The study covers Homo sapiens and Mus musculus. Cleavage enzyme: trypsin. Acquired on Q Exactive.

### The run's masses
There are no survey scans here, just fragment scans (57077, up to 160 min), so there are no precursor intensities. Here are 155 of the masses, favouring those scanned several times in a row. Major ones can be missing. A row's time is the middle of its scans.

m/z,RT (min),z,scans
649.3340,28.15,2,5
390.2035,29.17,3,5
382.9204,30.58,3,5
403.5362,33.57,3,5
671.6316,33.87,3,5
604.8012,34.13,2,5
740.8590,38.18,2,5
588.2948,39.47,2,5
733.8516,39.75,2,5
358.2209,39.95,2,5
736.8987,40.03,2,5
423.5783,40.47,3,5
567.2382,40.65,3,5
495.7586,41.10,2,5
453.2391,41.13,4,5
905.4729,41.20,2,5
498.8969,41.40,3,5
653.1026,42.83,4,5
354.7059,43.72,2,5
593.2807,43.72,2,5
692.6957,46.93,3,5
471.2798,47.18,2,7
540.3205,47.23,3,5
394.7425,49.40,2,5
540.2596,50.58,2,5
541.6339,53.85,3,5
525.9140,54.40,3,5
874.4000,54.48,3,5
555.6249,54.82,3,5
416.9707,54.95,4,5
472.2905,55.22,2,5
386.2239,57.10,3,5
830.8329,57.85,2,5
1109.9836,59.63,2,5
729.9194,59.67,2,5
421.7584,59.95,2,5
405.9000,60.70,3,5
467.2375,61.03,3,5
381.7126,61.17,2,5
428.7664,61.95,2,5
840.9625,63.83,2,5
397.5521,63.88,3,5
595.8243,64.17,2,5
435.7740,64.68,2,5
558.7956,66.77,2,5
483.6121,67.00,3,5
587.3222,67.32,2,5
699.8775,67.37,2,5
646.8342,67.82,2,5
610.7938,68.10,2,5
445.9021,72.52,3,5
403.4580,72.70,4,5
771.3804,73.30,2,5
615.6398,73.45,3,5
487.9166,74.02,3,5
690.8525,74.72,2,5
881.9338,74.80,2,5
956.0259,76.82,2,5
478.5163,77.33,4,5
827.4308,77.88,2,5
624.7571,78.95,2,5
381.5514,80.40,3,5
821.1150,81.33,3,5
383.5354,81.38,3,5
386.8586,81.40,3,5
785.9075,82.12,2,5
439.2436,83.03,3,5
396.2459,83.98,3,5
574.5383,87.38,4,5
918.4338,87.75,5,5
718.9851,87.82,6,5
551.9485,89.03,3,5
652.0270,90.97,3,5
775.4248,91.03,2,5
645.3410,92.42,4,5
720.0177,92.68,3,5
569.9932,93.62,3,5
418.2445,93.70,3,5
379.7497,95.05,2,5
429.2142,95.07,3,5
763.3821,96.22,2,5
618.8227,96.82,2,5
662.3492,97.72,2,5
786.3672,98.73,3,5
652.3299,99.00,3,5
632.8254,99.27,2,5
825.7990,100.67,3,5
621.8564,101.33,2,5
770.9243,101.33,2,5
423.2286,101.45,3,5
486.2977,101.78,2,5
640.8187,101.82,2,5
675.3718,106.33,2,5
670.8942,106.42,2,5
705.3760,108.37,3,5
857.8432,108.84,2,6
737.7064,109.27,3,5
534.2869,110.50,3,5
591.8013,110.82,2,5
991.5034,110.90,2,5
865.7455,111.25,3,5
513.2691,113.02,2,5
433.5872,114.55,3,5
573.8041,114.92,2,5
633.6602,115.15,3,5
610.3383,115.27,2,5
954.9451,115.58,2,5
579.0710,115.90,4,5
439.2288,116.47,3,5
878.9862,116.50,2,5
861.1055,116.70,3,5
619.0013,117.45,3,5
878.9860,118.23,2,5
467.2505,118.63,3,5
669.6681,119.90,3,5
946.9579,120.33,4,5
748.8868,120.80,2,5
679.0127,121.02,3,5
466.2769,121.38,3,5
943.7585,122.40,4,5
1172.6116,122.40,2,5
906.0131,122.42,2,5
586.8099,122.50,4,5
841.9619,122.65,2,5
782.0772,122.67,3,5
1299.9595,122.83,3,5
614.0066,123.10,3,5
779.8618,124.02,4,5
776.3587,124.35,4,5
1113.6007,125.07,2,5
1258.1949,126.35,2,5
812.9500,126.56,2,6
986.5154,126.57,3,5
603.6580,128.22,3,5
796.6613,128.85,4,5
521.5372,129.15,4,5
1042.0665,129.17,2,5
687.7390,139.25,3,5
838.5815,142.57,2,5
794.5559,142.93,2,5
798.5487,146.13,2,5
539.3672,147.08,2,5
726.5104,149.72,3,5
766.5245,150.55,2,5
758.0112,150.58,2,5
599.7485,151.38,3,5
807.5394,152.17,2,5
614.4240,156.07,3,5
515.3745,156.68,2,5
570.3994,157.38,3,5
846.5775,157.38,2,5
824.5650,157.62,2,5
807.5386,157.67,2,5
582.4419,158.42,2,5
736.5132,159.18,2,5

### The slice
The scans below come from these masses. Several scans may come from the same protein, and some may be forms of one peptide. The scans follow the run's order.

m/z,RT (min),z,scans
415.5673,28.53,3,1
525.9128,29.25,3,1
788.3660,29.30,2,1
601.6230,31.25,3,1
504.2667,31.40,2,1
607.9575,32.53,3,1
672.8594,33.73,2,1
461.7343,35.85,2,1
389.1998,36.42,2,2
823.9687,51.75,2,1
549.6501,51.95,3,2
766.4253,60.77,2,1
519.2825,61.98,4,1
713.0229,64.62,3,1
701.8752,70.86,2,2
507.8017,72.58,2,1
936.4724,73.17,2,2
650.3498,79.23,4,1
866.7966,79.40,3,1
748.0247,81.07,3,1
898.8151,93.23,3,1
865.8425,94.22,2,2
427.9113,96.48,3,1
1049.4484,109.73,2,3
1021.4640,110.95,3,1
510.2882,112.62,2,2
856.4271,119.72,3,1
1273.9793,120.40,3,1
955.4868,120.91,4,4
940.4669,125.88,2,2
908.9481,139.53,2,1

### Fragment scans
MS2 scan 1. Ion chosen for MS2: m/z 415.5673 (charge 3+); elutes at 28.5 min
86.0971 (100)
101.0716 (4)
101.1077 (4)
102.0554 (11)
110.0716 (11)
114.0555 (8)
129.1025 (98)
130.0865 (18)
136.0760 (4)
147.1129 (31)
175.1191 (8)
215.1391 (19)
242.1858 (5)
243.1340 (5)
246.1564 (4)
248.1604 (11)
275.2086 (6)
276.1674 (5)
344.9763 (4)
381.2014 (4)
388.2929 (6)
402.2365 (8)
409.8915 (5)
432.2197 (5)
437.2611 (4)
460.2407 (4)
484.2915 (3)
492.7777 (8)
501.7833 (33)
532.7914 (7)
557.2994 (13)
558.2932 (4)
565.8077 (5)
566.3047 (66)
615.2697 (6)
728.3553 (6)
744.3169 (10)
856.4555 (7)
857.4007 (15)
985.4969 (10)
Explained peaks:
147.1129	y1 +K
275.2086	y2 +K
388.2929	y3 +L
437.2611	y7 2+
501.7833	y8 2+ +E
566.3047	y9 2+ +E
243.1340	b2 +LE
728.3553	b6
857.4007	b7 +E
129.1025	y1-H2O
130.0865	y1-NH3
492.7777	y8-H2O 2+
557.2994	y9-H2O 2+
215.1391	a2
409.8915	prec-NH3 3+
242.1858	int. LK
86.0971	imm. L/I
101.1077	imm. K
102.0554	imm. E
Call: LEEREAELKK (confidence 0.99)

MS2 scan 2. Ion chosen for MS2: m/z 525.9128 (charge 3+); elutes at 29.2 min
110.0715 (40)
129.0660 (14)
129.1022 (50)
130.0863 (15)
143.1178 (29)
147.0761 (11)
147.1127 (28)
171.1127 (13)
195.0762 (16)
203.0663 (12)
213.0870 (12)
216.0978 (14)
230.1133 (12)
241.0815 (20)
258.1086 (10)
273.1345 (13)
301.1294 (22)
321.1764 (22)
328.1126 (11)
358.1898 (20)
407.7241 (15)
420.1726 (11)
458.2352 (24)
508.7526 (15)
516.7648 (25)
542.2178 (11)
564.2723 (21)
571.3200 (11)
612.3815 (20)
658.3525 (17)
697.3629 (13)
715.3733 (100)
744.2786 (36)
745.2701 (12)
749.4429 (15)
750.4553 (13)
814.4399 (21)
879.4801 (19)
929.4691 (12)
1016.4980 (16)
Explained peaks:
147.1127	y1 +K
321.1764	y3 +SS
458.2352	y4 +H
571.3200	y5 +L
658.3525	y6 +S
715.3733	y7 +G
358.1898	y7 2+
814.4399	y8 +V
407.7241	y8 2+
929.4691	y9 +D
1016.4980	y10 +S
508.7526	y10 2+
258.1086	b2 +QE
129.1022	y1-H2O
130.0863	y1-NH3
697.3629	y7-H2O
564.2723	y11-NH3 2+
241.0815	b2-NH3
328.1126	b3-NH3
542.2178	b5-H2O
744.2786	b7-H2O
745.2701	b7-NH3
230.1133	a2
203.0663	int. SD
216.0978	int. SQ
110.0715	imm. H
Call: QESSQSDVGSLHSSK (confidence 0.99)

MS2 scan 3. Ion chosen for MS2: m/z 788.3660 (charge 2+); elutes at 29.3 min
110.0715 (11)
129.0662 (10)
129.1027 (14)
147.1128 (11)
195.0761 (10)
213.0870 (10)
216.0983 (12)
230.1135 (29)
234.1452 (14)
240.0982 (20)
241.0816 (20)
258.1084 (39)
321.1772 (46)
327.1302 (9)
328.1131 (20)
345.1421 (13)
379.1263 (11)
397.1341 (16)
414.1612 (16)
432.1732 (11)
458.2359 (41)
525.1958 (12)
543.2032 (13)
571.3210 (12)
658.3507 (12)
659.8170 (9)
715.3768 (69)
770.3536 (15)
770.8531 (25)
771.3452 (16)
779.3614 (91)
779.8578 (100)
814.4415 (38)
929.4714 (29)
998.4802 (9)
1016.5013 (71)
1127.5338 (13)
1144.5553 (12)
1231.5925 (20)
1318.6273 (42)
The same neutral mass as scan 2, in a different charge state and at about the same time. Shared peaks include that scan's y3, y4, y5, y6, y7, y8, y9 and y10.
Explained peaks:
147.1128	y1 +K
234.1452	y2 +S
321.1772	y3 +S
458.2359	y4 +H
571.3210	y5 +L
658.3507	y6 +S
715.3768	y7 +G
814.4415	y8 +V
929.4714	y9 +D
1016.5013	y10 +S
1144.5553	y11 +Q
1231.5925	y12 +S
1318.6273	y13 +S
659.8170	y13 2+
258.1084	b2 +QE
345.1421	b3 +S
432.1732	b4 +S
129.1027	y1-H2O
1127.5338	y11-NH3
240.0982	b2-H2O
241.0816	b2-NH3
327.1302	b3-H2O
328.1131	b3-NH3
414.1612	b4-H2O
543.2032	b5-NH3
230.1135	a2
779.3614	prec-H2O 2+
779.8578	prec-NH3 2+
216.0983	int. SQ
110.0715	imm. H
Call: QESSQSDVGSLHSSK (confidence 0.99)

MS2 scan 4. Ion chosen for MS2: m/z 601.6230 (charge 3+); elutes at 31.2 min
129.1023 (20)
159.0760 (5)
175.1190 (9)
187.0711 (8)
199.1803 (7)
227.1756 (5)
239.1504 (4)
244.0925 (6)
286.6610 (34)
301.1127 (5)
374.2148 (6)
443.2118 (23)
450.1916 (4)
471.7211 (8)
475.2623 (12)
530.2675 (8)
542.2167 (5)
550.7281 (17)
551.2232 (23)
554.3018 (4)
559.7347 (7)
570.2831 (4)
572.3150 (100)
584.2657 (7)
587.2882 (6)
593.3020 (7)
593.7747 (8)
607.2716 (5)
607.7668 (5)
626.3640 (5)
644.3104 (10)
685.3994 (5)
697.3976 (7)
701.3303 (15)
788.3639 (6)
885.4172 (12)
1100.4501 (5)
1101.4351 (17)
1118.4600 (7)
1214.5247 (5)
Explained peaks:
175.1190	y1 +R
374.2148	y3 +AQ
475.2623	y4 +T
572.3150	y5 +P
286.6610	y5 2+
685.3994	y6 +I
1118.4600	b10
559.7347	b10 2+
239.1504	b2-H2O
450.1916	b8-NH3 2+
1100.4501	b10-H2O
1101.4351	b10-NH3
550.7281	b10-H2O 2+
551.2232	b10-NH3 2+
1214.5247	b11-NH3
607.2716	b11-H2O 2+
607.7668	b11-NH3 2+
Call: QKAKDDDDSDIPTAQR (confidence 0.90)

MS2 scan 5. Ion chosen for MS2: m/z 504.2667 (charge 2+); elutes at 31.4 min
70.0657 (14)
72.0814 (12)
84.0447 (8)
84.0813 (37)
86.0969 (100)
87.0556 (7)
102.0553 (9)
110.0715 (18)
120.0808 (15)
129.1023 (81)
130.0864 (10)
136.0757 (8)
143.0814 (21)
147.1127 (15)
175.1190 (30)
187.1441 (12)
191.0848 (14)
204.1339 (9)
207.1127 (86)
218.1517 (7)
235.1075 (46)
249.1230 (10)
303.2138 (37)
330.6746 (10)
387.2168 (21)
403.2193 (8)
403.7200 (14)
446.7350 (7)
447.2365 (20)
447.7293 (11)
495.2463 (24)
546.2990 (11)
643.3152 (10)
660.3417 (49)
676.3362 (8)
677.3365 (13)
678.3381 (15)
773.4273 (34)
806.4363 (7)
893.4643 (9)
Explained peaks:
175.1190	y1 +R
303.2138	y2 +K
546.2990	y4 +QD
660.3417	y5 +N
330.6746	y5 2+
773.4273	y6 +I
387.2168	y6 2+
235.1075	b2 +SF
643.3152	y5-NH3
207.1127	a2
84.0447	imm. Q-NH3
84.0813	imm. K-NH3
86.0969	imm. L/I
87.0556	imm. N
120.0808	imm. F
Call: SFINQDKR (confidence 0.99)

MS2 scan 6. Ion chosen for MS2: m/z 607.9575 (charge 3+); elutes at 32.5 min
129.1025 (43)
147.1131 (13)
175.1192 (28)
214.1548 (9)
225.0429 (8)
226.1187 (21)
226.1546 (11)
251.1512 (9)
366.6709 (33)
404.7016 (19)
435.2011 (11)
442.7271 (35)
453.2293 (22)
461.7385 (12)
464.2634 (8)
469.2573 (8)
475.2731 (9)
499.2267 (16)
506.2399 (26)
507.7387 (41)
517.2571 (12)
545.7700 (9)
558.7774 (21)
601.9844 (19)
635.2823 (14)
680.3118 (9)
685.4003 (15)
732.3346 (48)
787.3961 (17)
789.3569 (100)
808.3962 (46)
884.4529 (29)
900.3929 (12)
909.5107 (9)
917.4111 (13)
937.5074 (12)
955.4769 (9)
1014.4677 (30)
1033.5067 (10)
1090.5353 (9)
Explained peaks:
175.1192	y1 +R
435.2011	y3 +ME
506.2399	y4 +A
635.2823	y5 +E
732.3346	y6 +P
366.6709	y6 2+
789.3569	y7 +G
917.4111	y8 +Q
1014.4677	y9 +P
507.7387	y9 2+
226.1546	b2 +KP
464.2634	b4 +TH
808.3962	b7 +SQE
404.7016	b7 2+
453.2293	b8 2+ +P
1033.5067	b9 +Q
517.2571	b9 2+
1090.5353	b10 +G
545.7700	b10 2+
900.3929	y8-NH3
499.2267	y9-NH3 2+
226.1187	int. PQ
Call: KPTHSQEPQGPEAMER (confidence 0.99)

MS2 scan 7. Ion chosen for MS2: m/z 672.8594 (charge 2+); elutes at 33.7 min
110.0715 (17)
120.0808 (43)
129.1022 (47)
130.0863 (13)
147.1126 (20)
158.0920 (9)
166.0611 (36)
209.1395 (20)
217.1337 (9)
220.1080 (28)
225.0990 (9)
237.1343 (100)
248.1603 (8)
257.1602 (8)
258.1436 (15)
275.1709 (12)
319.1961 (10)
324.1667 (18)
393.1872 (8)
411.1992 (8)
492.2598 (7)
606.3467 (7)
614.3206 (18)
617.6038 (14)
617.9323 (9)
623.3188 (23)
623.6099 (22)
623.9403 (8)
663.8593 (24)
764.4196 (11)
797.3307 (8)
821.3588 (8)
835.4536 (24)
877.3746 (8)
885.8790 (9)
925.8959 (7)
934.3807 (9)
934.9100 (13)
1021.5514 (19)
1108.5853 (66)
Explained peaks: no ion series assigned
Call: not identified

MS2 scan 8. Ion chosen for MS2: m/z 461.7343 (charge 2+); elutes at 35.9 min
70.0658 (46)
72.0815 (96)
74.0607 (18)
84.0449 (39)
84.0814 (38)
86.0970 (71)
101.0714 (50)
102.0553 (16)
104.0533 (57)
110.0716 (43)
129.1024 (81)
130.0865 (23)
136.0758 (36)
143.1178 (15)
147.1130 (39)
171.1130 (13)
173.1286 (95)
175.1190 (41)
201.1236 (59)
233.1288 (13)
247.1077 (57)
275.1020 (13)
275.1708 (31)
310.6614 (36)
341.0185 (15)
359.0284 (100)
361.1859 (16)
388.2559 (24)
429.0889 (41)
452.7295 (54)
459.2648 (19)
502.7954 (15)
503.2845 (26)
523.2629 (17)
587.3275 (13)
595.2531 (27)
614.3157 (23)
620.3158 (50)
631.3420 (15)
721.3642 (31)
Explained peaks:
147.1130	y1 +K
275.1708	y3 +GA
388.2559	y4 +L
503.2845	y5 +D
631.3420	y6 +Q
129.1024	y1-H2O
130.0865	y1-NH3
201.1236	y2-NH3
614.3157	y6-NH3
275.1020	b2-NH3
101.0714	a1
452.7295	prec-H2O 2+
84.0449	imm. Q-NH3
84.0814	imm. K-NH3
86.0970	imm. L/I
136.0758	imm. Y
Call: QYQDLGAK (confidence 0.99)

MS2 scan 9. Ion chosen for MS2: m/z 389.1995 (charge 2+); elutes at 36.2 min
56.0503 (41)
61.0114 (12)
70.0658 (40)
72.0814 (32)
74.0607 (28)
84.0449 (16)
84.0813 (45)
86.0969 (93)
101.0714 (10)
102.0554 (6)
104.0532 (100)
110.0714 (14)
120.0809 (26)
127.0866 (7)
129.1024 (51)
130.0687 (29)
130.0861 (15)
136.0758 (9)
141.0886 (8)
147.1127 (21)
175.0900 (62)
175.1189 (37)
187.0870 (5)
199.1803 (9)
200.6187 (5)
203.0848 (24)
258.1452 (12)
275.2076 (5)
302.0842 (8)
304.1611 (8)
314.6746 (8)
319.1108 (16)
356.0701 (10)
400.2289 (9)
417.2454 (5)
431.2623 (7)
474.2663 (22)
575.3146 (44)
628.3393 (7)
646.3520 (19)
Explained peaks:
175.1189	y1 +R
304.1611	y2 +E
417.2454	y3 +L
474.2663	y4 +G
575.3146	y5 +T
646.3520	y6 +A
203.0848	b2 +MA
628.3393	y6-H2O
314.6746	y6-H2O 2+
175.0900	a2
74.0607	imm. T
84.0449	imm. E-H2O
86.0969	imm. L/I
102.0554	imm. E
104.0532	imm. M
Call: MATGLER (confidence 0.99)

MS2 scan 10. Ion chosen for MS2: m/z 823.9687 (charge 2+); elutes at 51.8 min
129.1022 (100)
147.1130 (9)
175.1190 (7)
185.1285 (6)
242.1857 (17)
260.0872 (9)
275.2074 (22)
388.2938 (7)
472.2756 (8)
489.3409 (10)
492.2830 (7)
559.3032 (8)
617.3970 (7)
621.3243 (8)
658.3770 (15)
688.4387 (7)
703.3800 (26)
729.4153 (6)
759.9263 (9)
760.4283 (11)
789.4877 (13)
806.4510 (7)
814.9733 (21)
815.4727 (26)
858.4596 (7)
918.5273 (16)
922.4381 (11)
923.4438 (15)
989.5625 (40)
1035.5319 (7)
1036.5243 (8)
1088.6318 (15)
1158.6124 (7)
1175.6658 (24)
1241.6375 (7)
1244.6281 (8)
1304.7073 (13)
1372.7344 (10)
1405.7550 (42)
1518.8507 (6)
Explained peaks:
147.1130	y1 +K
275.2074	y2 +K
388.2938	y3 +I
489.3409	y4 +T
617.3970	y5 +Q
688.4387	y6 +A
789.4877	y7 +T
918.5273	y8 +E
989.5625	y9 +A
1088.6318	y10 +V
1175.6658	y11 +S
1304.7073	y12 +E
1405.7550	y13 +T
703.3800	y13 2+
1518.8507	y14 +I
759.9263	y14 2+
242.1857	b2 +KI
472.2756	b4 +TE
559.3032	b5 +S
658.3770	b6 +V
729.4153	b7 +A
858.4596	b8 +E
1158.6124	b11 +TAQ
1372.7344	b13 +TI
129.1022	y1-H2O
1241.6375	b12-H2O
621.3243	b12-H2O 2+
814.9733	prec-H2O 2+
760.4283	y14 2+ isotope
815.4727	prec-H2O 2+ isotope
Call: KITESVAETAQTIKK (confidence 0.99)

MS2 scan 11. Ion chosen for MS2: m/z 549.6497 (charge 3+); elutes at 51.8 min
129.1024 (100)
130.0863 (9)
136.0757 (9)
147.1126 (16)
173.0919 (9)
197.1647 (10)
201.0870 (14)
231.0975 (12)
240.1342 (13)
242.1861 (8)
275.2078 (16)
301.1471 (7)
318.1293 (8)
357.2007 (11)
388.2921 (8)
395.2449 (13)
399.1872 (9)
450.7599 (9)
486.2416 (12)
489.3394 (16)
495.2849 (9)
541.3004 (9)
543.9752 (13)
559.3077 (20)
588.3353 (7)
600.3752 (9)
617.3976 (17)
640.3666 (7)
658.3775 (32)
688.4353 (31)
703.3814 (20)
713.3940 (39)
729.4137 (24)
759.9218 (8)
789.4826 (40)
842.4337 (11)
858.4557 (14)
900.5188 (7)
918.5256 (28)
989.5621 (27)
The same neutral mass as scan 10, in a different charge state and at about the same time. The peaks in common include scan 10's y4, y5, y6, y7, y8, y9, y13 2+ and y14 2+.
Explained peaks:
147.1126	y1 +K
275.2078	y2 +K
388.2921	y3 +I
489.3394	y4 +T
617.3976	y5 +Q
688.4353	y6 +A
789.4826	y7 +T
395.2449	y7 2+
918.5256	y8 +E
989.5621	y9 +A
495.2849	y9 2+
588.3353	y11 2+ +SV
703.3814	y13 2+ +TE
759.9218	y14 2+ +I
242.1861	b2 +KI
559.3077	b5 +TES
658.3775	b6 +V
729.4137	b7 +A
858.4557	b8 +E
129.1024	y1-H2O
130.0863	y1-NH3
600.3752	y5-NH3
900.5188	y8-H2O
450.7599	y8-H2O 2+
541.3004	b5-H2O
640.3666	b6-H2O
543.9752	prec-NH3 3+
173.0919	int. TA
201.0870	int. AE
231.0975	int. TE
318.1293	int. TES
Call: KITESVAETAQTIKK (confidence 0.99)

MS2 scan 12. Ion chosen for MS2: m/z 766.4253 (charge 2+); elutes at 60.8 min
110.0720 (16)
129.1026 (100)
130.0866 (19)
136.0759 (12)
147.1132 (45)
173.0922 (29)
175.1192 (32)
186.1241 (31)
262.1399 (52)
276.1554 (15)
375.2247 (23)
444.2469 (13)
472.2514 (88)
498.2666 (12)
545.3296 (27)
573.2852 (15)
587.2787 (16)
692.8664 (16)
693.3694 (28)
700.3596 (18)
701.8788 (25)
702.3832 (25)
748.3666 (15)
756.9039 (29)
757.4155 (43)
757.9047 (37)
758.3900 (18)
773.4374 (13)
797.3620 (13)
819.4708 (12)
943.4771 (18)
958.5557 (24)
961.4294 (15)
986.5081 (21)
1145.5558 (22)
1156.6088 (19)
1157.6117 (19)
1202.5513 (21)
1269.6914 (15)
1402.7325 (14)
Explained peaks:
147.1132	y1 +K
262.1399	y2 +D
375.2247	y3 +I
545.3296	y5 +GI
773.4374	y7 +ID
958.5557	y9 +GK
1402.7325	y13
701.8788	y13 2+
444.2469	b4
573.2852	b5 +E
758.3900	b7 +GK
986.5081	b9 +ID
1156.6088	b11 +GI
1269.6914	b12 +I
692.8664	b13 2+ +D
129.1026	y1-H2O
130.0866	y1-NH3
693.3694	y13-NH3 2+
756.9039	prec-H2O 2+
757.4155	prec-NH3 2+
186.1241	int. GK
702.3832	y13 2+ isotope
1157.6117	b11 isotope
Call: KSVEEGKIDGIIDK at M+1 (confidence 0.99)

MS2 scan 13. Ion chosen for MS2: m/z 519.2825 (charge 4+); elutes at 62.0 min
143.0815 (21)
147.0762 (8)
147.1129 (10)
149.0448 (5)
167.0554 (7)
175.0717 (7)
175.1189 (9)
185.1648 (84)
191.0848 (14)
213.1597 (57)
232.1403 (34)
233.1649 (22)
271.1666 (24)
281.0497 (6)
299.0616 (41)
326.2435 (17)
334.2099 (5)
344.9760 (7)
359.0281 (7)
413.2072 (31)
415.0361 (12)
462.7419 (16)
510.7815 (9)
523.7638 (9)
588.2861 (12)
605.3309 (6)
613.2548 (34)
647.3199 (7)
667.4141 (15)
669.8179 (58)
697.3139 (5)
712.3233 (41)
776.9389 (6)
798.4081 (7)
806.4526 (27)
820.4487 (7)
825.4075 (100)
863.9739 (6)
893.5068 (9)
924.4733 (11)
Explained peaks:
147.1129	y1 +K
667.4141	y6
334.2099	y6 2+
893.5068	y8 +PE
776.9389	y14 2+
820.4487	y15 2+ +S
863.9739	y16 2+ +S
605.3309	y17 3+ +S
233.1649	a2
Call: LFSSSSNTTKKPEPPVNLK (confidence 0.90)

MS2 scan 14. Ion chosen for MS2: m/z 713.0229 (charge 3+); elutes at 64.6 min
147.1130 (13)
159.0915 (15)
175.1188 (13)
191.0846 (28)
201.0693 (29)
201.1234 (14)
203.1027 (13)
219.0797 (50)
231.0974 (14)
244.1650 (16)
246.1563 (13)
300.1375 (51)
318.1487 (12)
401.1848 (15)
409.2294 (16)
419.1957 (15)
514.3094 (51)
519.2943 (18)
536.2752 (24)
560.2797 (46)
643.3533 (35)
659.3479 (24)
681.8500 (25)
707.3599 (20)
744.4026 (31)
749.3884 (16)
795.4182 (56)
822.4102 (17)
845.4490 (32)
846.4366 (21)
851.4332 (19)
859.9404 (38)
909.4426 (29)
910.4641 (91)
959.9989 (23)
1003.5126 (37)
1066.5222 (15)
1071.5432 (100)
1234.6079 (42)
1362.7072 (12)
Explained peaks:
147.1130	y1 +K
244.1650	y2 +P
514.3094	y5 +GGR
643.3533	y6 +E
744.4026	y7 +T
845.4490	y8 +T
1071.5432	y10 +PE
536.2752	y10 2+
1234.6079	y11 +Y
1362.7072	y12 +K
681.8500	y12 2+
795.4182	y15 2+ +GGI
859.9404	y16 2+ +E
910.4641	y17 2+ +T
959.9989	y18 2+ +V
1003.5126	y19 2+ +S
219.0797	b2 +MS
318.1487	b3 +V
419.1957	b4 +T
1066.5222	b10
851.4332	y16-NH3 2+
201.0693	b2-H2O
300.1375	b3-H2O
401.1848	b4-H2O
191.0846	a2
201.1234	int. VT
203.1027	int. TT
231.0974	int. TE
Call: MSVTEGGIKYPETTEGGRPK (confidence 0.99)

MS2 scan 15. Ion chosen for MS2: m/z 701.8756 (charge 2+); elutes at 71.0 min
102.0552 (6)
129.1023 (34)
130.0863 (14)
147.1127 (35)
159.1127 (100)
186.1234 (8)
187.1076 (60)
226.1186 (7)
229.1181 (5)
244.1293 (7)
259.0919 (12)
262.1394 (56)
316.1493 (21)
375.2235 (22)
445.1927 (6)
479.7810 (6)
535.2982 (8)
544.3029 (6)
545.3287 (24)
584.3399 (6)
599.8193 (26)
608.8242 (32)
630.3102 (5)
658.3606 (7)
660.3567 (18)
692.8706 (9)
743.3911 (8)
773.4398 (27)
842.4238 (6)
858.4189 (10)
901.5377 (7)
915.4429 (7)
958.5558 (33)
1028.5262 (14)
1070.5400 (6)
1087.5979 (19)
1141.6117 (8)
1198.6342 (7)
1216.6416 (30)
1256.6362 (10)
Explained peaks:
147.1127	y1 +K
262.1394	y2 +D
375.2235	y3 +I
545.3287	y5 +GI
660.3567	y6 +D
773.4398	y7 +I
901.5377	y8 +K
958.5558	y9 +G
479.7810	y9 2+
1087.5979	y10 +E
544.3029	y10 2+
1216.6416	y11 +E
608.8242	y11 2+
658.3606	y12 2+ +V
187.1076	b2 +SV
316.1493	b3 +E
445.1927	b4 +E
630.3102	b6 +GK
743.3911	b7 +I
858.4189	b8 +D
915.4429	b9 +G
1028.5262	b10 +I
1141.6117	b11 +I
1256.6362	b12 +D
129.1023	y1-H2O
130.0863	y1-NH3
244.1293	y2-H2O
535.2982	y10-H2O 2+
1198.6342	y11-H2O
599.8193	y11-H2O 2+
159.1127	a2
692.8706	prec-H2O 2+
186.1234	int. GK
229.1181	int. VE
259.0919	int. EE
102.0552	imm. E
Call: SVEEGKIDGIIDK (confidence 0.99)

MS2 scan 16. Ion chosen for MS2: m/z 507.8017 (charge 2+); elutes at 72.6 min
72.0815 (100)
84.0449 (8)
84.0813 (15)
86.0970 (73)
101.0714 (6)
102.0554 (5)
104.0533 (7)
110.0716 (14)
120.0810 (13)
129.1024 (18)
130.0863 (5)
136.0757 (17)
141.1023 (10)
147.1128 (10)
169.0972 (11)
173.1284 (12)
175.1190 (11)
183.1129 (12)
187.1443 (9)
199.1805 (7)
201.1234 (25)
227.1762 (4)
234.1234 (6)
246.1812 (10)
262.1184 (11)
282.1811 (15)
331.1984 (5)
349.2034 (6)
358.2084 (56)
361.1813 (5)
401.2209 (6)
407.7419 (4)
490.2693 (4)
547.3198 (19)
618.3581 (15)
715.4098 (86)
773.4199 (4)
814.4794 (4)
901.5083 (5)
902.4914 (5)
Explained peaks:
175.1190	y1 +R
547.3198	y5
618.3581	y6 +A
715.4098	y7 +P
358.2084	y7 2+
814.4794	y8 +V
407.7419	y8 2+
901.5083	y9 +S
201.1234	b2 +LS
349.2034	y7-H2O 2+
183.1129	b2-H2O
282.1811	b3-H2O
173.1284	a2
141.1023	int. PA-CO
169.0972	int. PA
72.0815	imm. V
86.0970	imm. L/I
Call: LSVPASVVSR (confidence 0.99)

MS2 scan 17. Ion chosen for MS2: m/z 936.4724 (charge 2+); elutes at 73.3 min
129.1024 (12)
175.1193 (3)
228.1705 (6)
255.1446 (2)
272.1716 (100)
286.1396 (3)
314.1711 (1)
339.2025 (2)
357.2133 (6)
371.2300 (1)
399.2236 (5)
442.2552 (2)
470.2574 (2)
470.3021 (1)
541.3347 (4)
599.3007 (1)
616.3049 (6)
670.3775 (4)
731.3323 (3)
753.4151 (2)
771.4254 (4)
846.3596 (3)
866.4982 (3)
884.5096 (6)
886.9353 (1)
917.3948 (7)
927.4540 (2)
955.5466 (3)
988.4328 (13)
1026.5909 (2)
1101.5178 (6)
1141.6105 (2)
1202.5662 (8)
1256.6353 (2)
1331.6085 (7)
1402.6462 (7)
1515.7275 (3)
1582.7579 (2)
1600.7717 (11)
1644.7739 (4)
Explained peaks: no ion series assigned
Call: unassigned

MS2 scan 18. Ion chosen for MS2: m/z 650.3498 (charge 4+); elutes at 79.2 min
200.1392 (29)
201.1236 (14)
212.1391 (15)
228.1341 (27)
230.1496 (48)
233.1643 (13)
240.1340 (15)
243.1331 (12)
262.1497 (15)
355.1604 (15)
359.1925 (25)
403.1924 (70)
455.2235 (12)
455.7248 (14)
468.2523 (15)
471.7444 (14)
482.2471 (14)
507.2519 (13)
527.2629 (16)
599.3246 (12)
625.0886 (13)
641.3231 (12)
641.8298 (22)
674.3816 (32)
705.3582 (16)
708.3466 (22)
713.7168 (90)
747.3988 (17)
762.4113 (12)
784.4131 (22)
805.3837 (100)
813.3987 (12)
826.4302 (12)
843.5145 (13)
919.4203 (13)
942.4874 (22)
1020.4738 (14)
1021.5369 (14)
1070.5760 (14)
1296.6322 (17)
Explained peaks:
674.3816	y6
942.4874	y8 +HM
471.7444	y8 2+
1296.6322	y11 +PEQ
705.3582	y12 2+ +L
1021.5369	y18 2+
713.7168	y19 3+ +P
747.3988	y20 3+ +T
625.0886	y22 4+ +KE
230.1496	b2 +TK
359.1925	b3 +E
826.4302	b8
482.2471	b9 2+ +H
527.2629	y9-NH3 2+
212.1391	b2-H2O
355.1604	int. PEQ
Call: TKETPPTAHLILPEQHMSLAQQK (confidence 0.90)

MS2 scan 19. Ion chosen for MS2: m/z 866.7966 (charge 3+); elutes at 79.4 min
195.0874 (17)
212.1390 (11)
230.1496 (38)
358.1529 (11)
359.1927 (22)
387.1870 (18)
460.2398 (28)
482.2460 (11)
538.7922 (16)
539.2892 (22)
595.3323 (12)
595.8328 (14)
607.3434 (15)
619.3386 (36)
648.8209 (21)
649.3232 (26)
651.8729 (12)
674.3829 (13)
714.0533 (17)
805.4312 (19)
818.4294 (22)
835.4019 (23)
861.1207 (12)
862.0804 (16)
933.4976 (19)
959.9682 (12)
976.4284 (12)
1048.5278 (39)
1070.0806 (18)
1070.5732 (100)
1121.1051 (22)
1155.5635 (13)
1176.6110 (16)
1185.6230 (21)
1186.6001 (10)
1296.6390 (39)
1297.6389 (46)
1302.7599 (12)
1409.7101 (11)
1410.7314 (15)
The same neutral mass as scan 18, in a different charge state and at about the same time. Recurring here: scan 18's b2, b3, b9 2+, y6 and y11.
Explained peaks:
674.3829	y6
805.4312	y7 +M
1296.6390	y11
648.8209	y11 2+
1409.7101	y12 +L
1070.0806	y19 2+
230.1496	b2 +TK
359.1927	b3 +E
460.2398	b4 +T
482.2460	b9 2+
538.7922	b10 2+ +L
595.3323	b11 2+ +I
651.8729	b12 2+ +L
1176.6110	y21-NH3 2+
212.1390	b2-H2O
539.2892	b5-H2O
861.1207	prec-NH3 3+
595.8328	b11 2+ isotope
649.3232	y11 2+ isotope
1297.6389	y11 isotope
Call: TKETPPTAHLILPEQHMSLAQQK (confidence 0.90)

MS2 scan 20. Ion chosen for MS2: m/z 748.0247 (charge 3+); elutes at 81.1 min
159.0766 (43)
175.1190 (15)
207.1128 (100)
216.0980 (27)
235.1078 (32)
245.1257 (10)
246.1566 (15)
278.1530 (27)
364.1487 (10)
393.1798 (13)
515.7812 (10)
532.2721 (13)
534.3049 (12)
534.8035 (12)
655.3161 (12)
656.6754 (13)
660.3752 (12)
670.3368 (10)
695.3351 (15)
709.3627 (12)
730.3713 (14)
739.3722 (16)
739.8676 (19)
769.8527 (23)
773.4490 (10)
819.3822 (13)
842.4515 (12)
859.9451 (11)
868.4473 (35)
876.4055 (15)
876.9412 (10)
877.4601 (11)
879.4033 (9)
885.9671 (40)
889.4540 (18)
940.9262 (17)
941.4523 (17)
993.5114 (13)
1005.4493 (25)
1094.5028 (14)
Explained peaks:
532.2721	y4
660.3752	y5 +K
773.4490	y6 +L
515.7812	y8 2+ +QE
695.3351	y17 3+
159.0766	b2 +SA
842.4515	y14-H3PO4 2+
885.9671	y15-H3PO4 2+
993.5114	y17-H3PO4 2+
Call: SASQSS[Phospho]LDKLDQELKEQQK (confidence 0.70); SASQS[Phospho]SLDKLDQELKEQQK (confidence 0.05); something unlisted (confidence 0.25)
The fragments leave the site open.

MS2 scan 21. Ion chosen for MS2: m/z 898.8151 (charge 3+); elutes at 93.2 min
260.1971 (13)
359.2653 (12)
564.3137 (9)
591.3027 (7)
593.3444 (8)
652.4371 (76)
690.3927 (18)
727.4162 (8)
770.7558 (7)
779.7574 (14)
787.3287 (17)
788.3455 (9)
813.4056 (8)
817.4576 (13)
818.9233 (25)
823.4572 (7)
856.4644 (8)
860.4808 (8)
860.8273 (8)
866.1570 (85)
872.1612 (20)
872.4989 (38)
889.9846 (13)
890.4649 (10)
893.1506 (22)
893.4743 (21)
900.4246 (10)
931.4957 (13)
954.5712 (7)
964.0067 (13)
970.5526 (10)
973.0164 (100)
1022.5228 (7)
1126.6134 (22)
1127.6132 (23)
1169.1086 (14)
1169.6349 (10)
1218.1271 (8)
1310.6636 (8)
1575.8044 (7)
Explained peaks:
260.1971	y2 +IK
359.2653	y3 +V
652.4371	y6 +PPV
954.5712	y17 2+
787.3287	b7
900.4246	b8 +L
591.3027	b11 2+ +PLA
818.9233	b15 2+
931.4957	b17 2+ +PK
1218.1271	b22 2+
973.0164	b18-H3PO4 2+
866.1570	prec-H3PO4 3+
893.1506	prec-NH3 3+
Call: SNGREQDLPLAEAVRPKT[Phospho]PPVVIK (confidence 0.90)

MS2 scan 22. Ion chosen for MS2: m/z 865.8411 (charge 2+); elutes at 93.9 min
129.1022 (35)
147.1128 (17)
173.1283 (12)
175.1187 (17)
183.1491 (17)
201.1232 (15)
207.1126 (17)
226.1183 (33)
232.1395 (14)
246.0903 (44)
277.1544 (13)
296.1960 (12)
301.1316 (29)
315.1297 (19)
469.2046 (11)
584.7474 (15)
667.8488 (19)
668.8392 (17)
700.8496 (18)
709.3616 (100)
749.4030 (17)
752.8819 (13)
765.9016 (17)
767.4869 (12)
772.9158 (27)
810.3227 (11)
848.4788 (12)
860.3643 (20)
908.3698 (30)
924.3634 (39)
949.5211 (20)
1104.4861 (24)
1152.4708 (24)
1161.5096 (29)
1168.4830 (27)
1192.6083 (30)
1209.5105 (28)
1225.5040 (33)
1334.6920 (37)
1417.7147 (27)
Explained peaks:
175.1187	y1 +R
232.1395	y2 +G
810.3227	y7
924.3634	y9 +GG
1168.4830	y11 +PF
584.7474	y11 2+
1225.5040	y12 +G
246.0903	b3 +MGG
860.3643	y9-CH4SO
1104.4861	y11-CH4SO
1161.5096	y12-CH4SO
Call: MGGMEGPFGGGM[Oxidation]ENMGR (confidence 0.60); MGGMEGPFGGGMENM[Oxidation]GR (confidence 0.30)
The fragments leave the site open.
Probable second peptide in the scan: LSLPQNETVADTTLTK/2 at m/z 865.96, with y1 147.1128, b2 201.1232, y7 749.4030, y9 949.5211, y11 1192.6083, y13 1417.7147

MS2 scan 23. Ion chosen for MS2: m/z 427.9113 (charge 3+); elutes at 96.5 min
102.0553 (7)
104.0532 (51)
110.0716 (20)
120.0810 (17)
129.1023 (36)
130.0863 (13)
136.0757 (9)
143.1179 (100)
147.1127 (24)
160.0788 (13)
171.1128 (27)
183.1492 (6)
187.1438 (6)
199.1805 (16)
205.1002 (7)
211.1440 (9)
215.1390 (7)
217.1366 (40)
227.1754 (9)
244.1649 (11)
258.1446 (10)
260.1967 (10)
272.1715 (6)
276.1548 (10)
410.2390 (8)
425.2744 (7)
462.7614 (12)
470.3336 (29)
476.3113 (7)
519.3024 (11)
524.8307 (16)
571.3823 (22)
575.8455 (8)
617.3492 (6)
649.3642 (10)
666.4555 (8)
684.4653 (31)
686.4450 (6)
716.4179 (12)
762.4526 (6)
Explained peaks:
147.1127	y1 +K
276.1548	y2 +E
617.3492	y5 +DLI
716.4179	y6 +V
462.7614	y8 2+ +AH
519.3024	y9 2+ +L
575.8455	y10 2+ +L
129.1023	y1-H2O
130.0863	y1-NH3
258.1446	y2-H2O
217.1366	a2
102.0553	imm. E
104.0532	imm. M
110.0716	imm. H
Call: MLLAHVDLIEK (confidence 0.99)

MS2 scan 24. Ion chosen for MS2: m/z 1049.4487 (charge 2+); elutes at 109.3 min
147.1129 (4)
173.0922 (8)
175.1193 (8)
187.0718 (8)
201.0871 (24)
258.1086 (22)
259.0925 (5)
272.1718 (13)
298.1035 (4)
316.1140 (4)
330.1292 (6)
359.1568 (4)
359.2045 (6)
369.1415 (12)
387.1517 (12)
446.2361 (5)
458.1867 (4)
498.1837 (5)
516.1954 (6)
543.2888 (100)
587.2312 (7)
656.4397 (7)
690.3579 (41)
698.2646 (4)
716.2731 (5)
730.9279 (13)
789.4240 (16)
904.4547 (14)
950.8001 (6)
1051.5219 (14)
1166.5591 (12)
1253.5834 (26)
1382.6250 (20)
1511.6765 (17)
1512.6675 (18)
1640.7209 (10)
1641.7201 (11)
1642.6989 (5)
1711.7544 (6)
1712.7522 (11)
Explained peaks:
175.1193	y1 +R
272.1718	y2 +P
359.2045	y3 +S
446.2361	y4 +S
543.2888	y5 +P
690.3579	y6 +F
789.4240	y7 +V
904.4547	y8 +D
1051.5219	y9 +F
1166.5591	y10 +D
1253.5834	y11 +S
1382.6250	y12 +E
1511.6765	y13 +E
1640.7209	y14 +E
1711.7544	y15 +A
201.0871	b2 +AE
258.1086	b3 +G
387.1517	b4 +E
458.1867	b5 +A
587.2312	b6 +E
716.2731	b7 +E
369.1415	b4-H2O
698.2646	b7-H2O
173.0922	a2
359.1568	a4
187.0718	int. EG
259.0925	int. EE
298.1035	int. EGE-H2O
316.1140	int. EGE
330.1292	int. EAE
1512.6675	y13 isotope
1641.7201	y14 isotope
1712.7522	y15 isotope
Call: AEGEAEEESDFDVFPSSPR (confidence 0.99)

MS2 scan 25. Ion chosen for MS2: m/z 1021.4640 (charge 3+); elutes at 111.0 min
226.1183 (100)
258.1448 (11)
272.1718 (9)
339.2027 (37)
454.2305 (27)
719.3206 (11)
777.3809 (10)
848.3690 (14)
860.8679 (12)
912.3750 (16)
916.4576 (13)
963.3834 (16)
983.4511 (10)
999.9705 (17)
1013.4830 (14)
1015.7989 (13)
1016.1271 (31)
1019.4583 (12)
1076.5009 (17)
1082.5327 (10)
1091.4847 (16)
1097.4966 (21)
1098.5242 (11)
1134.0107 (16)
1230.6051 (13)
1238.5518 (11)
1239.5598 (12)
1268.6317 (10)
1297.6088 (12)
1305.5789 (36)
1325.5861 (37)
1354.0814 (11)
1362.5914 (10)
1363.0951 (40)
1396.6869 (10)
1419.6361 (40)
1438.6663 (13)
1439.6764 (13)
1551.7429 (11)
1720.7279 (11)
Explained peaks:
719.3206	y6
848.3690	y7 +E
963.3834	y8 +D
1091.4847	y9 +K
1238.5518	y10 +F
1325.5861	y11 +S
1438.6663	y12 +I
1551.7429	y13 +L
1019.4583	y18 2+
1362.5914	y26 2+
226.1183	b2 +PQ
339.2027	b3 +L
454.2305	b4 +N[Deamidated]
912.3750	b10
258.1448	y2-H2O
1354.0814	y26-NH3 2+
1239.5598	y10 isotope
1439.6764	y12 isotope
Call: PQLN[Deamidated]GGGGDDLGANDELISFKDEGEQEEK (confidence 0.75); something unlisted (confidence 0.25)

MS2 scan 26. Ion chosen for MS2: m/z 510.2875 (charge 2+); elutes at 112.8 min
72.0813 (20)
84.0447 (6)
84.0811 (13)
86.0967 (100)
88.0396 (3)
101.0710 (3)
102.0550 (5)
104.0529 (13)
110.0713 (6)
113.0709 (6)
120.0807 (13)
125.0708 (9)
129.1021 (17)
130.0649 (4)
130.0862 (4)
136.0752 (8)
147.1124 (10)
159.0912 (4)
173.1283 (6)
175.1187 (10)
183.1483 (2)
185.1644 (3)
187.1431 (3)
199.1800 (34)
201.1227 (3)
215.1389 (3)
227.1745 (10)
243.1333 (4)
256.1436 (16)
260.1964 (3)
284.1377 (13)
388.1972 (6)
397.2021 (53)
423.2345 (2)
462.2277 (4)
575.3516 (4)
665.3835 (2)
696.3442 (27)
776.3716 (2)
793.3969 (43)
Explained peaks:
175.1187	y1 +R
423.2345	y3 +TF
696.3442	y5 +WS
793.3969	y6 +P
397.2021	y6 2+
227.1745	b2 +IL
776.3716	y6-NH3
388.1972	y6-H2O 2+
199.1800	a2
256.1436	int. PW-CO
284.1377	int. PW
86.0967	imm. L/I
120.0807	imm. F
159.0912	imm. W
Call: ILPWSTFR (confidence 0.95)

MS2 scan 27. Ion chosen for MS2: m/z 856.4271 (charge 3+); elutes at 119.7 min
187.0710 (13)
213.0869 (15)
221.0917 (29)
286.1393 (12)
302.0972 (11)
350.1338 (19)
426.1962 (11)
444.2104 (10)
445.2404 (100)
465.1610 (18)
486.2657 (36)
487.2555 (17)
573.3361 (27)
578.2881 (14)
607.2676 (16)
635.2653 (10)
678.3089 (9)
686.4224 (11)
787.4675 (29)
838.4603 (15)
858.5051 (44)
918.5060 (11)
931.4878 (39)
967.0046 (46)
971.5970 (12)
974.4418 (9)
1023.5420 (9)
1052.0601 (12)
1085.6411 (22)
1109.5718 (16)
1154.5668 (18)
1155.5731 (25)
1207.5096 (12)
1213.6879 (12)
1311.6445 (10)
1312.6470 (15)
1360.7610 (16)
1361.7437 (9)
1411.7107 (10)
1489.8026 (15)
Explained peaks:
445.2404	y4
573.3361	y5 +K
686.4224	y6 +L
787.4675	y7 +T
858.5051	y8 +A
971.5970	y9 +L
1085.6411	y10 +N
1213.6879	y11 +Q
1360.7610	y12 +F
1489.8026	y13 +E
838.4603	y15 2+ +SV
931.4878	y17 2+ +GE
967.0046	y18 2+ +A
1023.5420	y19 2+ +L
1052.0601	y20 2+ +G
1109.5718	y21 2+ +D
221.0917	b2 +YG
350.1338	b3 +E
465.1610	b4 +D
635.2653	b6 +GL
1207.5096	b12
187.0710	int. GE
286.1393	int. DGL
302.0972	int. GED
Call: YGEDGLAGESVEFQNLATLKPSNK (confidence 0.99)

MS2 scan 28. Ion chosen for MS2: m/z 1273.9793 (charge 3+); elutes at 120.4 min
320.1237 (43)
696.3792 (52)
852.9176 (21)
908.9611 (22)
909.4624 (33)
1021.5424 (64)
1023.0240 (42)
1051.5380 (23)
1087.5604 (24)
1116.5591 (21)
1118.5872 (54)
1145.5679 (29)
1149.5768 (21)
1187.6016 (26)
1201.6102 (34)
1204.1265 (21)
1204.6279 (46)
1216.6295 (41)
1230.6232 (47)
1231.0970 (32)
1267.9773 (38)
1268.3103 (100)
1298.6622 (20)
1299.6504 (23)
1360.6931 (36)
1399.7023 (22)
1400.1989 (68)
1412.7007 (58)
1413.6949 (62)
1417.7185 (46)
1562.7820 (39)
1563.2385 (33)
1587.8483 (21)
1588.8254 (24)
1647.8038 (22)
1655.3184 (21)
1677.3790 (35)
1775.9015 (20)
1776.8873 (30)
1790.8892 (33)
Explained peaks:
696.3792	y6
1021.5424	y9 +PID
1360.6931	y13
1417.7185	y14 +G
1587.8483	y16 +GL
1775.9015	y18 +GM
1204.1265	y25 2+
1677.3790	y33 2+
1216.6295	y35 3+ +FF
320.1237	b3 +GDF
1413.6949	b12
1647.8038	b14 +PH
852.9176	b15 2+ +G
909.4624	b16 2+ +L
1023.0240	b19 2+ +GGI
1051.5380	b20 2+ +G
1145.5679	b22 2+ +MG
1230.6232	b24 2+ +LG
1400.1989	b28 2+
1562.7820	b31 2+ +PID
1655.3184	b33 2+ +AN
1399.7023	y14-H2O
1298.6622	b26-H2O 2+
1267.9773	prec-H2O 3+
1268.3103	prec-NH3 3+
1204.6279	y25 2+ isotope
Call: GDFFPPERPQ[Deamidated]QLPHGLGGIGMGLGPGGQPIDANHLNK (confidence 0.45); GDFFPPERPQQ[Deamidated]LPHGLGGIGMGLGPGGQPIDANHLNK (confidence 0.35); something unlisted (confidence 0.20)
The fragments leave the site open.

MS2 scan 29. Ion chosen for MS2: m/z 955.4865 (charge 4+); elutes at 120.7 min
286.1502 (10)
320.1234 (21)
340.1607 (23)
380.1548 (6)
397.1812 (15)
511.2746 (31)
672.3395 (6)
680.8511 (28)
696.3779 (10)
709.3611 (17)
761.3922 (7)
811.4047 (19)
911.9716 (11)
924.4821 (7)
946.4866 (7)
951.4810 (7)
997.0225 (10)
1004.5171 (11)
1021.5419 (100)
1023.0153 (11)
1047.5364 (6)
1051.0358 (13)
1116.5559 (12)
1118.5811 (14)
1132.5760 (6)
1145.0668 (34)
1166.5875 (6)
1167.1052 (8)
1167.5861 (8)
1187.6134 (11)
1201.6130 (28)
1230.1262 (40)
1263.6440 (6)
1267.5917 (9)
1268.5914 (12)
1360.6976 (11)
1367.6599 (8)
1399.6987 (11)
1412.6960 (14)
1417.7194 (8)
Explained peaks:
696.3779	y6
811.4047	y7 +D
924.4821	y8 +I
1021.5419	y9 +P
511.2746	y9 2+
1263.6440	y12 +GGQ
1360.6976	y13 +P
680.8511	y13 2+
1417.7194	y14 +G
709.3611	y14 2+
320.1234	b3 +GDF
1412.6960	b12
1051.0358	b20 2+
1116.5559	b21 2+ +M
1145.0668	b22 2+ +G
1201.6130	b23 2+ +L
1230.1262	b24 2+ +G
1399.6987	b28 2+
1004.5171	y9-NH3
1132.5760	y10-NH3
672.3395	y13-NH3 2+
286.1502	int. ER
340.1607	int. PGGQ
Call: GDFFPPERPQQLPHGLGGIGMGLGPGGQPIDANHLNK (confidence 0.90)

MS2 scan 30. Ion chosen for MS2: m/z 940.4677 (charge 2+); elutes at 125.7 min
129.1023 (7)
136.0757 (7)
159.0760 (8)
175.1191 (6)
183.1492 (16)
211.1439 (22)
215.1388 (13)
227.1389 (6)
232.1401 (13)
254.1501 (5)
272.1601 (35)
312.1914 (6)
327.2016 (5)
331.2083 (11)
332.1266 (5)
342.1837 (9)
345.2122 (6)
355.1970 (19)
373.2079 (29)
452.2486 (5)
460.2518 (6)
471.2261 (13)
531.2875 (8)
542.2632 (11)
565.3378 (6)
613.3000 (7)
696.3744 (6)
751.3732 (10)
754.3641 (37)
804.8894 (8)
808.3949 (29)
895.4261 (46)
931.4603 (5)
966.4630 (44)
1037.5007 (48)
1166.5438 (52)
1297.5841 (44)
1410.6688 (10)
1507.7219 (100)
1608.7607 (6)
Explained peaks:
175.1191	y1 +R
232.1401	y2 +G
331.2083	y3 +V
460.2518	y4 +E
531.2875	y5 +A
751.3732	y7 +GY
808.3949	y8 +G
895.4261	y9 +S
966.4630	y10 +A
1037.5007	y11 +A
1166.5438	y12 +E
1297.5841	y13 +M
1410.6688	y14 +L
1507.7219	y15 +P
754.3641	y15 2+
1608.7607	y16 +T
804.8894	y16 2+
159.0760	b2 +TG
272.1601	b3 +L
373.2079	b4 +T
254.1501	b3-H2O
355.1970	b4-H2O
452.2486	b5-H2O
565.3378	b6-H2O
696.3744	b7-H2O
345.2122	a4
931.4603	prec-H2O 2+
183.1492	int. PL-CO
211.1439	int. PL
215.1388	int. LT
312.1914	int. LTP
332.1266	int. MEA
342.1837	int. PLM
471.2261	int. PLME
542.2632	int. PLMEA
613.3000	int. PLMEAA
136.0757	imm. Y
Call: TGLTPLMEAASGGYAEVGR (confidence 0.99)

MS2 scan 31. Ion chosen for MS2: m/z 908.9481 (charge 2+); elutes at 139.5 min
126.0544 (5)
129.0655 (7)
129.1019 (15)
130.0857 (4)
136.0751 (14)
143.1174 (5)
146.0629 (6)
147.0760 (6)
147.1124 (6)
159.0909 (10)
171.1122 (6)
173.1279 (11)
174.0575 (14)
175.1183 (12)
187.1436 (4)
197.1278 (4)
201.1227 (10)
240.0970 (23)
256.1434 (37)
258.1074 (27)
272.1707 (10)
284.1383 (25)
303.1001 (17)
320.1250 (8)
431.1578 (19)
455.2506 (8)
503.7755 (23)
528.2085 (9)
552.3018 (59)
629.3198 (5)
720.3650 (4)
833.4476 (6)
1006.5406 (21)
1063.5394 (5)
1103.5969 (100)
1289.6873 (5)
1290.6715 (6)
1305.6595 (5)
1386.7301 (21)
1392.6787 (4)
Explained peaks:
175.1183	y1 +R
272.1707	y2 +P
455.2506	y8 2+
1006.5406	y9 +P
503.7755	y9 2+
1103.5969	y10 +P
552.3018	y10 2+
1386.7301	y12 +PW
174.0575	b1 +[Acetyl]-M
303.1001	b2 +E
431.1578	b3 +Q
528.2085	b4 +P
146.0629	a1
173.1279	int. SL-CO
201.1227	int. SL
240.0970	int. EQ-H2O
256.1434	int. PW-CO
258.1074	int. EQ
284.1383	int. PW
159.0909	imm. W
Call: [Acetyl]-MEQPWPPPGPWSLPR (confidence 0.99)

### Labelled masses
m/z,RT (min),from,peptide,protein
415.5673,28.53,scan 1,LEEREAELKK,SPAG9
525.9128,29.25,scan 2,QESSQSDVGSLHSSK,TCF7L2
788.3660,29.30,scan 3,QESSQSDVGSLHSSK,TCF7L2
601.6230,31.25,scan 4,QKAKDDDDSDIPTAQR,SPAG9
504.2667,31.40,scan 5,SFINQDKR,CDC37L1
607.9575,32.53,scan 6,KPTHSQEPQGPEAMER,POLR1A
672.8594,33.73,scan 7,unlabelled,-
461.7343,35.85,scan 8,QYQDLGAK,AFG3L2 (or a close relative)
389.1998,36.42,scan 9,MATGLER,HNRNPM
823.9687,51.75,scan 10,KITESVAETAQTIKK,SYAP1
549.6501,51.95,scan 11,KITESVAETAQTIKK,SYAP1
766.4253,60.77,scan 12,KSVEEGKIDGIIDK at M+1,SYAP1
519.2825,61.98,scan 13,LFSSSSNTTKKPEPPVNLK,SPAG9
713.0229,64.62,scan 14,MSVTEGGIKYPETTEGGRPK,POLR2A
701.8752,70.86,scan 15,SVEEGKIDGIIDK,SYAP1
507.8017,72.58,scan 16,LSVPASVVSR,ANKHD1
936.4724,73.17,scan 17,unlabelled,-
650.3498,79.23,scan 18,TKETPPTAHLILPEQHMSLAQQK,ANKHD1
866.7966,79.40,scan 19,TKETPPTAHLILPEQHMSLAQQK,ANKHD1
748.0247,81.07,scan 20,SASQSS[Phospho]LDKLDQELKEQQK (uncertain),"SPAG9, if the peptide is right"
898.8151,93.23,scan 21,SNGREQDLPLAEAVRPKT[Phospho]PPVVIK,SYAP1
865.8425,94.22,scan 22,MGGMEGPFGGGM[Oxidation]ENMGR (site uncertain),HNRNPM
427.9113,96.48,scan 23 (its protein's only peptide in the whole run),MLLAHVDLIEK,POLR2L (rests on one peptide)
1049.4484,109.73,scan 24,AEGEAEEESDFDVFPSSPR,CDC37L1
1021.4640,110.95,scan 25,PQLN[Deamidated]GGGGDDLGANDELISFKDEGEQEEK (uncertain),"TCF7L2, if the peptide is right"
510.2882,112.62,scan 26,ILPWSTFR,POLR2A
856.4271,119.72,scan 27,YGEDGLAGESVEFQNLATLKPSNK,POLR2A
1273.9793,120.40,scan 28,GDFFPPERPQ[Deamidated]QLPHGLGGIGMGLGPGGQPIDANHLNK (only a guess),"HNRNPM, if the peptide is right"
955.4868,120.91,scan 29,GDFFPPERPQQLPHGLGGIGMGLGPGGQPIDANHLNK,HNRNPM
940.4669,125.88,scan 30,TGLTPLMEAASGGYAEVGR,ANKHD1 (or a close relative)
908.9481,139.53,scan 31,[Acetyl]-MEQPWPPPGPWSLPR,CDC37L1

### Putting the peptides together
- Scans 1, 4 and 13: 3 peptides of C-Jun-amino-terminal kinase-interacting protein 4 (SPAG9, O60271). These scans cover residues 145-154, 485-500 and 559-577 of its 1321 residues. Scan 20 may belong here too.
- Scans 5, 24 and 31: 3 peptides of Hsp90 co-chaperone Cdc37-like 1 (CDC37L1, Q7L3B6). These scans cover residues 1-34 and 139-146 of its 337 residues.
- Scans 9, 22 and 29: 3 peptides of Heterogeneous nuclear ribonucleoprotein M (HNRNPM, P52272). These scans cover residues 286-322, 346-362 and 551-557 of its 730 residues. Scan 28 may belong here too.
- Scans 10, 11, 12, 15 and 21: 4 peptides of Synapse-associated protein 1 (SYAP1, Q96A49). These scans cover residues 71-98 and 231-254 of its 352 residues.
- Scans 14, 26 and 27: 3 peptides of DNA-directed RNA polymerase II subunit RPB1 (POLR2A, P24928). These scans cover residues 34-53, 476-483 and 891-914 of its 1970 residues.
- Scans 16, 18, 19 and 30: 3 peptides of Ankyrin repeat and KH domain-containing protein 1 (ANKHD1, Q8IWZ3). These scans cover residues 1256-1274, 1550-1572 and 1700-1709 of its 2542 residues. 1 of the peptides could also come from a close relative.